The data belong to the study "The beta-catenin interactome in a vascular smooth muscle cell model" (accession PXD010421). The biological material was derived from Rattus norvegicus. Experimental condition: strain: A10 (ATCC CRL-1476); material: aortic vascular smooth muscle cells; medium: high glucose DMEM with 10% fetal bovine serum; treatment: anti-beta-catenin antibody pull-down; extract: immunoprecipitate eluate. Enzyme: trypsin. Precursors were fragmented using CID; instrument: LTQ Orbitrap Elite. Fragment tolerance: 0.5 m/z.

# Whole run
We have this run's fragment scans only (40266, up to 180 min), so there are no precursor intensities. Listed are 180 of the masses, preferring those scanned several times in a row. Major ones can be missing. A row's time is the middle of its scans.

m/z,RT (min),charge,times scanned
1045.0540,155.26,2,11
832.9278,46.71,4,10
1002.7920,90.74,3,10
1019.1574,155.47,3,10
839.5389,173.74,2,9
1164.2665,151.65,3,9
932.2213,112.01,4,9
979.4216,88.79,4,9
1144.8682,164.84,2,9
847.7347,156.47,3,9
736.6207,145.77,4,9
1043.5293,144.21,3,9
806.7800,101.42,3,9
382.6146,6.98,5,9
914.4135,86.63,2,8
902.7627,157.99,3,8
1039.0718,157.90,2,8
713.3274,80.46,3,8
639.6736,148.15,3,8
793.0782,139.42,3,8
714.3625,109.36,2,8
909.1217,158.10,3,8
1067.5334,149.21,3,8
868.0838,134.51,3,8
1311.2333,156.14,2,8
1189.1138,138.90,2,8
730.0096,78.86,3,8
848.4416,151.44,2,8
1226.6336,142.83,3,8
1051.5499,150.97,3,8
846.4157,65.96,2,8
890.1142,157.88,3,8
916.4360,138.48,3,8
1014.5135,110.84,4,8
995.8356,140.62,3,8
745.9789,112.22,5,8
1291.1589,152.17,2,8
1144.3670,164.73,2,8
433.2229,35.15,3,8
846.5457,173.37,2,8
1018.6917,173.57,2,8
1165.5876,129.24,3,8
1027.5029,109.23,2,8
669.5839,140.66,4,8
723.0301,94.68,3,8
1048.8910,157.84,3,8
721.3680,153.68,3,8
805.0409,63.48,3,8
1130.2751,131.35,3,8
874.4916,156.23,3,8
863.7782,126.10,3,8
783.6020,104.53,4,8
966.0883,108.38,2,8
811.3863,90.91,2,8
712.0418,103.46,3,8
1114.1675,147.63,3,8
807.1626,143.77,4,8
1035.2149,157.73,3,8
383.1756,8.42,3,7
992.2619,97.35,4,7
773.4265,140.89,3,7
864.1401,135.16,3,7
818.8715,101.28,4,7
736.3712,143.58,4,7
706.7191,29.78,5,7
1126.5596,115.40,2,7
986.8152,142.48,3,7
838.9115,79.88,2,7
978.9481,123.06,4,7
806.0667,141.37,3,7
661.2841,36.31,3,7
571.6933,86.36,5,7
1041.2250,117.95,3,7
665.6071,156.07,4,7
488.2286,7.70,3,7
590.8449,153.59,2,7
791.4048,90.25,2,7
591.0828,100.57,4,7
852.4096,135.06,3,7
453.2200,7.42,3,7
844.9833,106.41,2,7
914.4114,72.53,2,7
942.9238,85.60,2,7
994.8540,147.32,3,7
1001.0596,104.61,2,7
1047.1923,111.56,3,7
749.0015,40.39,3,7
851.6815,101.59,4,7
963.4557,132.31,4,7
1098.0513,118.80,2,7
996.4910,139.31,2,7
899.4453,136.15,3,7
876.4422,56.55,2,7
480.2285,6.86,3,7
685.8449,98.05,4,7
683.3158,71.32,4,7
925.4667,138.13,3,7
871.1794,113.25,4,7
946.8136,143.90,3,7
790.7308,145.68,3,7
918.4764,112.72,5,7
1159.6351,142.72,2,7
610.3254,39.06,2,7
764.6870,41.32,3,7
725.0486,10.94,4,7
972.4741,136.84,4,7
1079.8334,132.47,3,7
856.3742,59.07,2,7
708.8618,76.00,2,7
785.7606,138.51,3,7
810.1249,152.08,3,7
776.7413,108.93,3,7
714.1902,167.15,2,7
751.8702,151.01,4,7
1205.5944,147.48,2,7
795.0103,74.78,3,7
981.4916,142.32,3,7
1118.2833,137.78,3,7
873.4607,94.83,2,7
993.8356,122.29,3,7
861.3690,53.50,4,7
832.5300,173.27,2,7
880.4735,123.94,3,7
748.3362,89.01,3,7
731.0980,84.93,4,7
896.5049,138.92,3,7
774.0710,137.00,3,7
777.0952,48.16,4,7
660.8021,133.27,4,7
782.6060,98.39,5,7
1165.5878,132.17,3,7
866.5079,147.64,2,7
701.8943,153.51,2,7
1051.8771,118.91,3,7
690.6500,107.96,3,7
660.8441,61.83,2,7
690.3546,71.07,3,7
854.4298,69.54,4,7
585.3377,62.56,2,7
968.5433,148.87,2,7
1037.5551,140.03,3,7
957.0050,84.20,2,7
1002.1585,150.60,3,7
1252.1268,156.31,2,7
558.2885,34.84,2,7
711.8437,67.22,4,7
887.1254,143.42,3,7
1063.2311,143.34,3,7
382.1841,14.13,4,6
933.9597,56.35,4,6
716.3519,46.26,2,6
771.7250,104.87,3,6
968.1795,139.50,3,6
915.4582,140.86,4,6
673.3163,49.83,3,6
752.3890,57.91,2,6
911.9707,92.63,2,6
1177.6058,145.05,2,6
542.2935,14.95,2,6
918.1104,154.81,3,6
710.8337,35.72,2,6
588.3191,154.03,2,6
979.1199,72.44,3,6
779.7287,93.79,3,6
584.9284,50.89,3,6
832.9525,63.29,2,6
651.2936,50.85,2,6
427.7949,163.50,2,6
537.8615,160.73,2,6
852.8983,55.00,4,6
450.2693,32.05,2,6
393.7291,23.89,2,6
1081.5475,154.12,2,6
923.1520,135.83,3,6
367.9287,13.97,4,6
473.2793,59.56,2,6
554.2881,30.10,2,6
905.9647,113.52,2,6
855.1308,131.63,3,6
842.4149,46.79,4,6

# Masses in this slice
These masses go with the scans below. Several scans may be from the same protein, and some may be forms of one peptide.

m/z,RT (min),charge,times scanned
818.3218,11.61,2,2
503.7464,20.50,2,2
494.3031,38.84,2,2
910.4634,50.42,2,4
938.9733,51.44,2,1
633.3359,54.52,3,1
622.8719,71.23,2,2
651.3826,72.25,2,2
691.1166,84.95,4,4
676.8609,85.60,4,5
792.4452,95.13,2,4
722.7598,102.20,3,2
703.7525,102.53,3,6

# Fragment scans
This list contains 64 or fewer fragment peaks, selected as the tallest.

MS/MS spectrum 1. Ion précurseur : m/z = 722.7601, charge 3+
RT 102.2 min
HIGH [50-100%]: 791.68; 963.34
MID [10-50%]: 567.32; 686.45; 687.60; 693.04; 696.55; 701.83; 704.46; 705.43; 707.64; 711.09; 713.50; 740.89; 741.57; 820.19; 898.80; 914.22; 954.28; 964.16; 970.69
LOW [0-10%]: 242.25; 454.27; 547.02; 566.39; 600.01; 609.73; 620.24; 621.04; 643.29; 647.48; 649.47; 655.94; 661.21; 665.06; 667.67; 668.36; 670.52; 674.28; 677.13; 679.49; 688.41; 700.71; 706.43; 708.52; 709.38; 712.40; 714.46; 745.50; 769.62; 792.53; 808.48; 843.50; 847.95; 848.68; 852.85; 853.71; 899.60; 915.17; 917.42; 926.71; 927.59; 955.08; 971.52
Proposed peptides:
1) (+57.02)-ALETLTGALFQRPPLIAAVK (weak)
From: H/ACA ribonucleoprotein complex subunit DKC1 (Dkc1, P40615), if the peptide is right
Marked peaks: y(11) 2+ at 620.24 | b(12) 2+ at 679.49 | y(7) at 711.09 | y(13) 2+ at 712.40 | y(14) 2+ at 740.89 | y(15) 2+ at 791.68 | y(16) 2+ at 847.95 | y(17) 2+ at 898.80 | y(18) 2+ at 963.34

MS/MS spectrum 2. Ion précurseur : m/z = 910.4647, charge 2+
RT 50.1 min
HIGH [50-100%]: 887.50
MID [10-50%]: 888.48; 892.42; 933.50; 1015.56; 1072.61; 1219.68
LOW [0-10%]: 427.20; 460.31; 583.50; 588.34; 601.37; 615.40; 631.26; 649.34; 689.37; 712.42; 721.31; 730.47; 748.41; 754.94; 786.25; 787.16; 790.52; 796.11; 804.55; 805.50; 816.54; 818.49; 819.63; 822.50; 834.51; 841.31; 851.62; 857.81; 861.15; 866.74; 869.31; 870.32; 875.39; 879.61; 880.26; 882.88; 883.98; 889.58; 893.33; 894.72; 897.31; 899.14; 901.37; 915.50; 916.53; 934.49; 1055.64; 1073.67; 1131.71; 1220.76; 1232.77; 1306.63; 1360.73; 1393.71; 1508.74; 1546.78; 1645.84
Proposed peptides:
1) VLVDSSFGQPTTQGEVR (very strong)
From: Cleavage and polyadenylation specificity factor subunit 1 (Cpsf1_predicted, A6HSB1)
Marked peaks: y(4) at 460.31 | y(5) at 588.34 | b(6) at 601.37 | y(6) at 689.37 | b(7)-H2O at 730.47 | b(7) at 748.41 | y(14) 2+ at 754.94 | y(7) at 790.52 | y(15) 2+ at 804.55 | b(8) at 805.50 | y(8) at 887.50 | y(8) M+1 at 888.48 | b(9)-H2O at 915.50 | b(9) at 933.50 | b(9) M+1 at 934.49 | y(9) at 1015.56 | y(10) at 1072.61 | y(10) M+1 at 1073.67 | b(11) at 1131.71 | y(11) at 1219.68 | y(11) M+1 at 1220.76 | b(12) at 1232.77 | y(12) at 1306.63 | b(13) at 1360.73 | y(13) at 1393.71 | y(14) at 1508.74 | b(15) at 1546.78 | b(16) at 1645.84

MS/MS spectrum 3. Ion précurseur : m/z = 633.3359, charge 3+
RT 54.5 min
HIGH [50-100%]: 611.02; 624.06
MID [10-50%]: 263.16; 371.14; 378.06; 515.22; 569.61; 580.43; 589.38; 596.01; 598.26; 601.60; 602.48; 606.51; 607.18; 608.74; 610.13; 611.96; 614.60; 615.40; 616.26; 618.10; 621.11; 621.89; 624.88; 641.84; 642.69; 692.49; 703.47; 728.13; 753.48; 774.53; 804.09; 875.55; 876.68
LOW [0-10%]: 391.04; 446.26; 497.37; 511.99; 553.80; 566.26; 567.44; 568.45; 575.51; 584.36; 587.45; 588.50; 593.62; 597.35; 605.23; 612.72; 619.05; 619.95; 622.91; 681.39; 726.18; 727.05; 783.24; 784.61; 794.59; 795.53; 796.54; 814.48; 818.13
Proposed peptides:
1) ATAAEATPGPGVTADAASIVK (strong)
From: H/ACA ribonucleoprotein complex subunit DKC1 (Dkc1, P40615)
Marked peaks: y(4) at 446.26 | b(6)-H2O at 497.37 | b(6) at 515.22 | b(13)-H2O 2+ at 553.80 | y(6) at 588.50 | y(13) 2+ at 593.62 | b(14) 2+ or b(7)-H2O at 598.26 | y(14) 2+ at 641.84 | y(15) 2+ at 692.49 | y(7) at 703.47 | b(17) 2+ at 727.05 | y(16) 2+ at 728.13 | y(8) at 774.53 | b(19)-H2O 2+ at 818.13 | y(9) at 875.55 | b(20) 2+ at 876.68

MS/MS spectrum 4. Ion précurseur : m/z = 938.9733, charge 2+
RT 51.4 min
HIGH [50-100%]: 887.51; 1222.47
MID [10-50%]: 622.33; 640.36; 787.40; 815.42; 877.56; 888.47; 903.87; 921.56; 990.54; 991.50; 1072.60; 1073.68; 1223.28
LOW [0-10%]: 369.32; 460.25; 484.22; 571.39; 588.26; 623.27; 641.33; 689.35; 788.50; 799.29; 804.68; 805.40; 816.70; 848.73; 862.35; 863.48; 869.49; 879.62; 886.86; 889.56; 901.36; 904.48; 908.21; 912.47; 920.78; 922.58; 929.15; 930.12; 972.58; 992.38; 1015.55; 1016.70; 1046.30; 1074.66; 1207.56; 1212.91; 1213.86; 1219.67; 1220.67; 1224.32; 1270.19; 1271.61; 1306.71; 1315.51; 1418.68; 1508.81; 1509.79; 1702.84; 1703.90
Against scan 2, the neutral mass is about 57.02 Da heavier. Shared peaks include that scan's y(5), y(6), y(8), y(9), y(10), y(11), y(12) and y(14). Moved by the same mass: that scan's b(7) to 805.40, b(8) to 862.35, b(9) to 990.54.
Proposed peptides:
1) (+57.02)-VLVDSSFGQPTTQGEVR (moderate)
From: Cleavage and polyadenylation specificity factor subunit 1 (Cpsf1_predicted, A6HSB1), if the peptide is right
Marked peaks: b(3) at 369.32 | y(4) at 460.25 | b(4) at 484.22 | b(5) at 571.39 | y(5) at 588.26 | b(6)-H2O at 640.36 | y(6) at 689.35 | b(7)-H2O at 787.40 | b(7)-H2O M+1 at 788.50 | b(7) at 805.40 | b(8) at 862.35 | b(8) M+1 at 863.48 | y(8)-H2O at 869.49 | y(8) at 887.51 | y(8) M+1 at 888.47 | p-H2O 2+ at 930.12 | b(9)-H2O at 972.58 | b(9) at 990.54 | b(9) M+1 at 991.50 | y(9) at 1015.55 | y(9) M+1 at 1016.70 | y(10) at 1072.60 | y(10) M+1 at 1073.68 | y(11) at 1219.67 | y(11) M+1 at 1220.67 | b(12)-H2O at 1271.61 | y(12) at 1306.71 | y(14) at 1508.81 | y(14) M+1 at 1509.79 | y(16)-NH3 at 1703.90

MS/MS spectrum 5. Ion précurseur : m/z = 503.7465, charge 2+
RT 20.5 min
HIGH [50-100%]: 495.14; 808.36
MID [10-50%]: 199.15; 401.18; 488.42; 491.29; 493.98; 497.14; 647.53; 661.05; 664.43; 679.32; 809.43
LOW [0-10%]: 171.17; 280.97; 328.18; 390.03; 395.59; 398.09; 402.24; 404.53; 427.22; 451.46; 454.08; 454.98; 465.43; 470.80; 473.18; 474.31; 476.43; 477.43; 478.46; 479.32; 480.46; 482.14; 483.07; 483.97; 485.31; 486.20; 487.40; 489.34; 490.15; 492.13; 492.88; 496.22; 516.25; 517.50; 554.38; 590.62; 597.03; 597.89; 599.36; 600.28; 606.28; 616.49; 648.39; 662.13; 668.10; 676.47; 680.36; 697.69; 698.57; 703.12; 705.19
Proposed peptides:
1) VVEYDPER (very strong)
From: H/ACA ribonucleoprotein complex subunit DKC1 (Dkc1, P40615)
Marked peaks: a(2) at 171.17 | b(2) at 199.15 | b(3) at 328.18 | y(3) at 401.18 | y(3) M+1 at 402.24 | b(4)-H2O at 473.18 | b(4) at 491.29 | p-H2O 2+ at 495.14 | y(4) at 516.25 | b(5) at 606.28 | y(5) at 679.32 | y(5) M+1 at 680.36 | y(6) at 808.36 | y(6) M+1 at 809.43

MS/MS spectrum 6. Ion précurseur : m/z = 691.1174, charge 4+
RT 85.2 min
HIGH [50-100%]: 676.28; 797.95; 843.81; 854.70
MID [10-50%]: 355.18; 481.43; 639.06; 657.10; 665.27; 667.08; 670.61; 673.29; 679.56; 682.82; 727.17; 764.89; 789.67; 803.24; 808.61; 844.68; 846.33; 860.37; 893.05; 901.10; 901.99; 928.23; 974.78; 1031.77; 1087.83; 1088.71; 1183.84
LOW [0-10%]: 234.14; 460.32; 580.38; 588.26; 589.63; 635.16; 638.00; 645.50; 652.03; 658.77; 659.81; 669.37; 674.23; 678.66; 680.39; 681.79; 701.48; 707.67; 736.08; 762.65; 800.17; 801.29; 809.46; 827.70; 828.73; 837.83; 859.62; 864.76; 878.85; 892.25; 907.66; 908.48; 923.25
Proposed peptides: not identified

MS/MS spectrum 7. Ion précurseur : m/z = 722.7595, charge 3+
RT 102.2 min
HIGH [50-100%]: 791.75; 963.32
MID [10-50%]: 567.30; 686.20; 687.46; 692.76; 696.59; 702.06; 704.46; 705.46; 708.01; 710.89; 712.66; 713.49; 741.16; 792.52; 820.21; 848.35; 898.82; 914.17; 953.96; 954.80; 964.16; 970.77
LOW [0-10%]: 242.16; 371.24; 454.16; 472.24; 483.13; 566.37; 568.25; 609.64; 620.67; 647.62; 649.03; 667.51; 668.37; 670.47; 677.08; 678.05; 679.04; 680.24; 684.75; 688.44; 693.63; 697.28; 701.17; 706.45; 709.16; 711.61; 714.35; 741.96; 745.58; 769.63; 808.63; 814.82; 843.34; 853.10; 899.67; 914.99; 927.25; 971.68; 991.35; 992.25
Proposed peptides:
1) (+57.02)-ALETLTGALFQRPPLIAAVK (weak)
From: H/ACA ribonucleoprotein complex subunit DKC1 (Dkc1, P40615), if the peptide is right
Marked peaks: b(2) at 242.16 | b(4)-H2O at 454.16 | b(4) at 472.24 | b(5)-H2O at 567.30 | b(5)-H2O M+1 at 568.25 | y(11) 2+ at 620.67 | y(12) 2+ at 677.08 | b(6) at 686.20 | y(7) at 711.61 | y(13) 2+ at 712.66 | y(14) 2+ at 741.16 | y(15) 2+ at 791.75 | y(8) at 808.63 | y(16) 2+ at 848.35 | y(17) 2+ at 898.82 | y(18) 2+ at 963.32

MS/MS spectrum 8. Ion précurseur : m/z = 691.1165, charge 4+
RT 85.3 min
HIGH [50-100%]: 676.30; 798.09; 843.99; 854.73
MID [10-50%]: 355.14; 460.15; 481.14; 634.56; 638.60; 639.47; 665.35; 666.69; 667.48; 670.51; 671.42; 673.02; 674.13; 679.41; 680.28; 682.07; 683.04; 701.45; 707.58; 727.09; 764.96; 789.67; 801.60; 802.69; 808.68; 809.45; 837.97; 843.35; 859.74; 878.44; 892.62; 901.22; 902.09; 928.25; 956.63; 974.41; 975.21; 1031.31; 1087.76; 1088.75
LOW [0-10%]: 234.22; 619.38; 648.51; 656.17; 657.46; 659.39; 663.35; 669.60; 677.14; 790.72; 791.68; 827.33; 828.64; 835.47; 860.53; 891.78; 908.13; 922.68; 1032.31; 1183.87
Proposed peptides: unknown

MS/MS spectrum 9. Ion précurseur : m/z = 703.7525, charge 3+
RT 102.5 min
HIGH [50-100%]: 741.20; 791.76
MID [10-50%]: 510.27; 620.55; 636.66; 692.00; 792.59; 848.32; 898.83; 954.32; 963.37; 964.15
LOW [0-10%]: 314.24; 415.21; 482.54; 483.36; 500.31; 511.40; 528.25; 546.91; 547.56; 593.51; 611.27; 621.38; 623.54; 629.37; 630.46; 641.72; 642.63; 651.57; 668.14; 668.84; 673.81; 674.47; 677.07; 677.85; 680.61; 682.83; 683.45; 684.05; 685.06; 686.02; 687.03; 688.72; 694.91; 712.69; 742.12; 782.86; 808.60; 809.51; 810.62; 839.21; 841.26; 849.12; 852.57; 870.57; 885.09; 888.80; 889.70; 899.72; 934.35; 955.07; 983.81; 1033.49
Proposed peptides:
1) ALETLTGALFQRPPLIAAVK (very strong)
From: H/ACA ribonucleoprotein complex subunit DKC1 (Dkc1, P40615)
Marked peaks: b(3) at 314.24 | b(4) at 415.21 | b(5)-H2O at 510.27 | b(5)-H2O M+1 at 511.40 | b(5) at 528.25 | y(10) 2+ at 546.91 | y(11) 2+ at 620.55 | b(6) at 629.37 | b(12) 2+ at 651.57 | y(12) 2+ at 677.07 | y(14) 2+ at 741.20 | y(15) 2+ at 791.76 | y(8) at 808.60 | y(8) M+1 at 809.51 | y(16) 2+ at 848.32 | b(9) at 870.57 | y(17) 2+ at 898.83 | y(18)-H2O 2+ at 954.32 | y(18) 2+ at 963.37

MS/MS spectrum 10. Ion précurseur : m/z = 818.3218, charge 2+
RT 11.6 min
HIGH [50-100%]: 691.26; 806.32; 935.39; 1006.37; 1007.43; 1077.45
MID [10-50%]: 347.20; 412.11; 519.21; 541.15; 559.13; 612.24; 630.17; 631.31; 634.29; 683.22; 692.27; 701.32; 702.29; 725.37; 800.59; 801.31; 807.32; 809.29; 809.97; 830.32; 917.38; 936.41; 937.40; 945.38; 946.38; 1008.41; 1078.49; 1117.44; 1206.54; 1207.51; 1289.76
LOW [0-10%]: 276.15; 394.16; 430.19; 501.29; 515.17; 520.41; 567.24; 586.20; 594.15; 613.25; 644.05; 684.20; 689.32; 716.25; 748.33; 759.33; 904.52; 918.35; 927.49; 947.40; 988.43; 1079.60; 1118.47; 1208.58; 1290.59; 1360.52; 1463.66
Proposed peptides:
1) ADGGEEAAEDGDGDATR (very strong)
From: H/ACA ribonucleoprotein complex subunit DKC1 (Dkc1, P40615)
Marked peaks: y(2) at 276.15 | y(3) at 347.20 | b(5)-H2O at 412.11 | b(5) at 430.19 | y(5)-H2O at 501.29 | y(5) at 519.21 | b(6)-H2O at 541.15 | b(6) at 559.13 | b(7)-H2O at 612.24 | b(7) at 630.17 | b(7) M+1 at 631.31 | y(6) at 634.29 | b(8)-H2O at 683.22 | b(8)-H2O M+1 at 684.20 | y(7) at 691.26 | y(7) M+1 at 692.27 | b(8) at 701.32 | b(8) M+1 at 702.29 | y(15)-H2O 2+ at 716.25 | y(15) 2+ at 725.37 | y(8) at 806.32 | y(8) M+1 at 807.32 | p-H2O 2+ at 809.29 | b(9) at 830.32 | y(9)-H2O or a(10) at 917.38 | y(9) at 935.39 | y(9) M+1 at 936.41 | b(10) at 945.38 | b(10) M+1 at 946.38 | y(10)-H2O at 988.43 | y(10) at 1006.37 | y(10) M+1 at 1007.43 | y(11) at 1077.45 | y(11) M+1 at 1078.49 | b(12) at 1117.44 | b(12) M+1 at 1118.47 | y(12) at 1206.54 | y(12) M+1 at 1207.51 | b(15) at 1360.52

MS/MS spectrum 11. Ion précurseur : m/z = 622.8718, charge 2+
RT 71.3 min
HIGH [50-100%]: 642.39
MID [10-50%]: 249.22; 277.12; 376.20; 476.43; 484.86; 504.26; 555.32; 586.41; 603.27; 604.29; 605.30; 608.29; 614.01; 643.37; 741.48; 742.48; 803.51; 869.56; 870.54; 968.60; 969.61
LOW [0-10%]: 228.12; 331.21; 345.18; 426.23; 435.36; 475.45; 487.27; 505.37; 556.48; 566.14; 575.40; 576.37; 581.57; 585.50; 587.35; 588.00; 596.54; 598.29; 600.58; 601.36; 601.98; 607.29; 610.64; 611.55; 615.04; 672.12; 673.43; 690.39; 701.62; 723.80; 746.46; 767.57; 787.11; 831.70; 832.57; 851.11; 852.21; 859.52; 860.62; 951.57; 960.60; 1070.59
Proposed peptides:
1) YIVQVSPLGIR (very strong)
From: Cleavage and polyadenylation specificity factor subunit 1 (Cpsf1_predicted, A6HSB1)
Marked peaks: a(2) at 249.22 | b(2) at 277.12 | y(3) at 345.18 | b(3) at 376.20 | y(8) 2+ at 435.36 | y(9) 2+ at 484.86 | b(4)-NH3 at 487.27 | b(4) at 504.26 | b(4) M+1 at 505.37 | y(5) at 555.32 | y(5) M+1 at 556.48 | b(5)-NH3 at 586.41 | b(5) at 603.27 | b(5) M+1 at 604.29 | p-H2O 2+ at 614.01 | y(6) at 642.39 | y(6) M+1 at 643.37 | b(6)-NH3 at 673.43 | b(6) at 690.39 | y(7) at 741.48 | y(7) M+1 at 742.48 | y(8) at 869.56 | y(8) M+1 at 870.54 | y(9)-NH3 at 951.57 | y(9) at 968.60 | y(9) M+1 at 969.61 | b(10) at 1070.59

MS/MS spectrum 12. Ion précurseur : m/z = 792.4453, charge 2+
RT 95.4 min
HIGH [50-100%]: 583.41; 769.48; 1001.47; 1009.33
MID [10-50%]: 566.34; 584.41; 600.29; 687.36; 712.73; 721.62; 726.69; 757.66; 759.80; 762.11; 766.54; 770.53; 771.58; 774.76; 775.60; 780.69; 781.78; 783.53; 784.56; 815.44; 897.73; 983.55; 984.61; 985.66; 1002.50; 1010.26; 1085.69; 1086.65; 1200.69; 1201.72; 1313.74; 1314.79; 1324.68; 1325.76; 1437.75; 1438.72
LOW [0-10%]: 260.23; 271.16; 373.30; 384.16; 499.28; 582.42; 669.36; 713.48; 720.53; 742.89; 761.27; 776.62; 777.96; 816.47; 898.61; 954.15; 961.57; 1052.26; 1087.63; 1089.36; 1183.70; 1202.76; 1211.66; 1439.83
Proposed peptides:
1) AAQLDTSQWPLLLK (very strong)
From: H/ACA ribonucleoprotein complex subunit DKC1 (Dkc1, P40615)
Marked peaks: y(2) at 260.23 | b(3) at 271.16 | y(3) at 373.30 | b(4) at 384.16 | b(5) at 499.28 | y(5)-NH3 at 566.34 | b(6)-H2O at 582.42 | y(5) at 583.41 | y(5) M+1 at 584.41 | b(6) at 600.29 | b(7)-H2O at 669.36 | b(7) at 687.36 | y(12) 2+ at 721.62 | y(6) at 769.48 | y(6) M+1 at 770.53 | p-H2O 2+ at 783.53 | b(8) at 815.44 | b(8) M+1 at 816.47 | b(9)-H2O at 983.55 | y(8) at 984.61 | y(8) M+1 at 985.66 | b(9) at 1001.47 | b(9) M+1 at 1002.50 | y(9) at 1085.69 | y(9) M+1 at 1086.65 | y(10)-NH3 or a(11) at 1183.70 | y(10) at 1200.69 | y(10) M+1 at 1201.72 | b(11) at 1211.66 | y(11) at 1313.74 | y(11) M+1 at 1314.79 | b(12) at 1324.68 | b(12) M+1 at 1325.76 | b(13) at 1437.75 | b(13) M+1 at 1438.72

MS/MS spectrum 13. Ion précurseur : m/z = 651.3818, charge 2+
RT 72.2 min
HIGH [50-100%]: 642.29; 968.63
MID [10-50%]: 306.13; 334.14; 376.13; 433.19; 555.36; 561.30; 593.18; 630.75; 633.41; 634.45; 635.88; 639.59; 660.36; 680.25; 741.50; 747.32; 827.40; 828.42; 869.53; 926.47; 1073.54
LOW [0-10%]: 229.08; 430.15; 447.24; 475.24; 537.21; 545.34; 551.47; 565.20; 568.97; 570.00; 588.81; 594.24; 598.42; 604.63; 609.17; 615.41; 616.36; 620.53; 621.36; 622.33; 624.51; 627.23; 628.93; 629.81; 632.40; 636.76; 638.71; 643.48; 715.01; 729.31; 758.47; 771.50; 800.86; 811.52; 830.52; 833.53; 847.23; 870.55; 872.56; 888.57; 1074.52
Compared with scan 11, this peptide measures about 57.02 Da heavier. Recurring here: scan 11's y(5), y(7), y(8) and y(9). Moved by the same mass: that scan's b(2) to 334.14, b(3) to 433.19, b(4) to 561.30, b(5) to 660.36, b(6) to 747.32.
Proposed peptides:
1) (+57.02)-YIVQVSPLGIR (moderate)
From: Cleavage and polyadenylation specificity factor subunit 1 (Cpsf1_predicted, A6HSB1), if the peptide is right
Marked peaks: a(2) at 306.13 | b(2) at 334.14 | b(3) at 433.19 | y(5) at 555.36 | b(4) at 561.30 | a(5) at 632.40 | b(5) at 660.36 | b(6)-H2O at 729.31 | y(7) at 741.50 | b(6) at 747.32 | b(7)-NH3 at 827.40 | b(7)-NH3 M+1 at 828.42 | y(8) at 869.53 | y(8) M+1 at 870.55 | y(9) at 968.63

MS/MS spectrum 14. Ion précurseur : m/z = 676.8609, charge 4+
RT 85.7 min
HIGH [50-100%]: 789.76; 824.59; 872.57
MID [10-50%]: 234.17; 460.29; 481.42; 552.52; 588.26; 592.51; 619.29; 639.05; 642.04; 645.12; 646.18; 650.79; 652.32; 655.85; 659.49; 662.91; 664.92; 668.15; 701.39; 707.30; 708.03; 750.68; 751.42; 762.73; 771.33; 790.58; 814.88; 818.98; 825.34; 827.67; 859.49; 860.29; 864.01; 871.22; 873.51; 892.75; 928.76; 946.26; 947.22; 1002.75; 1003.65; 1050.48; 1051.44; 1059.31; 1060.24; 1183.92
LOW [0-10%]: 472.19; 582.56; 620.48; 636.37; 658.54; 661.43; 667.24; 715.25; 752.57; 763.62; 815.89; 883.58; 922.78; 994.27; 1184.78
Proposed peptides:
1) KPLPEADVAEIQHAEDFLIKPESK (very strong)
From: H/ACA ribonucleoprotein complex subunit DKC1 (Dkc1, P40615)
Marked peaks: y(2) at 234.17 | y(4) at 460.29 | y(8) 2+ at 481.42 | y(14) 3+ at 552.52 | b(11) 2+ at 582.56 | y(5) at 588.26 | b(6)-NH3 or y(16) 3+ at 619.29 | b(6) at 636.37 | y(11) 2+ at 639.05 | y(17) 3+ at 652.32 | y(6) at 701.39 | y(12) 2+ at 707.30 | b(13) 2+ at 715.25 | b(14) 2+ at 750.68 | b(7) at 751.42 | y(13) 2+ at 771.33 | y(21) 3+ at 789.76 | b(15) 2+ at 814.88 | b(22) 3+ at 824.59 | b(16) 2+ at 872.57 | y(15) 2+ at 892.75 | b(17) 2+ at 946.26 | b(18) 2+ at 1002.75 | b(10) at 1050.48 | b(19) 2+ at 1059.31 | y(21) 2+ at 1183.92

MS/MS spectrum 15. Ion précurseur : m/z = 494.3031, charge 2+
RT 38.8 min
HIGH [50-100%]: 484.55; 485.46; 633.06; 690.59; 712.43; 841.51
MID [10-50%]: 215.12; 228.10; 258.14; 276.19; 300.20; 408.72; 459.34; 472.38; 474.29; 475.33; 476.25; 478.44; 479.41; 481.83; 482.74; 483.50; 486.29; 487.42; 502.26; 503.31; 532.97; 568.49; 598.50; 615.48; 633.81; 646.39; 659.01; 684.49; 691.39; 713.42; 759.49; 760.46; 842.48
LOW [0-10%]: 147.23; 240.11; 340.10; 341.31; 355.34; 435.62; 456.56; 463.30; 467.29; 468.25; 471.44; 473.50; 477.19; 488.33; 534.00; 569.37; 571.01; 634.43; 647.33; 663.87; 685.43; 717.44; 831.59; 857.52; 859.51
Proposed peptides:
1) RVVFPLEK (very strong)
From: H/ACA ribonucleoprotein complex subunit DKC1 (Dkc1, P40615)
Marked peaks: y(1) at 147.23 | a(2) at 228.10 | y(2)-H2O at 258.14 | y(2) at 276.19 | b(3) at 355.34 | y(4)-H2O at 468.25 | a(4) at 474.29 | p-H2O 2+ at 485.46 | y(4) at 486.29 | b(4) at 502.26 | b(4) M+1 at 503.31 | a(6) at 684.49 | b(6) at 712.43 | b(6) M+1 at 713.42 | y(7) at 831.59 | b(7) at 841.51 | b(7) M+1 at 842.48

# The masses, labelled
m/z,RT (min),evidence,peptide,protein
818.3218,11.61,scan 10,ADGGEEAAEDGDGDATR,Dkc1
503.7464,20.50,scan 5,VVEYDPER,Dkc1
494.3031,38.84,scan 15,RVVFPLEK,Dkc1
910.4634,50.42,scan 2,VLVDSSFGQPTTQGEVR,Cleavage and polyadenylation specificity factor subunit 1 (A6HSB1)
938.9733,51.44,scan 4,(+57.02)-VLVDSSFGQPTTQGEVR (uncertain),"Cleavage and polyadenylation specificity factor subunit 1 (A6HSB1), if the peptide is right"
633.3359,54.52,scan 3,ATAAEATPGPGVTADAASIVK,Dkc1
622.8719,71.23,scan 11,YIVQVSPLGIR,Cleavage and polyadenylation specificity factor subunit 1 (A6HSB1)
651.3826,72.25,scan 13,(+57.02)-YIVQVSPLGIR (uncertain),"Cleavage and polyadenylation specificity factor subunit 1 (A6HSB1), if the peptide is right"
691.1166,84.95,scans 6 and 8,unlabelled,-
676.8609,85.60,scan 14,KPLPEADVAEIQHAEDFLIKPESK,Dkc1
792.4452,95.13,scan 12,AAQLDTSQWPLLLK,Dkc1
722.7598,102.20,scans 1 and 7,(+57.02)-ALETLTGALFQRPPLIAAVK (uncertain),"Dkc1, if the peptide is right"
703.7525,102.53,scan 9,ALETLTGALFQRPPLIAAVK,Dkc1

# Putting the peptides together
- Scans 2 and 11: 2 peptides of Cleavage and polyadenylation specificity factor subunit 1 (Cpsf1_predicted, A6HSB1). These scans cover residues 611-621 and 811-827 of its 1386 residues. Scans 4 and 13 may belong here too.
- Scans 3, 5, 9, 10, 12, 14 and 15: 7 peptides of H/ACA ribonucleoprotein complex subunit DKC1 (Dkc1, P40615). These scans cover residues 21-58, 173-192, 205-212, 285-292, 427-447 and 478-494 of its 509 residues. Scans 1 and 7 may belong here too.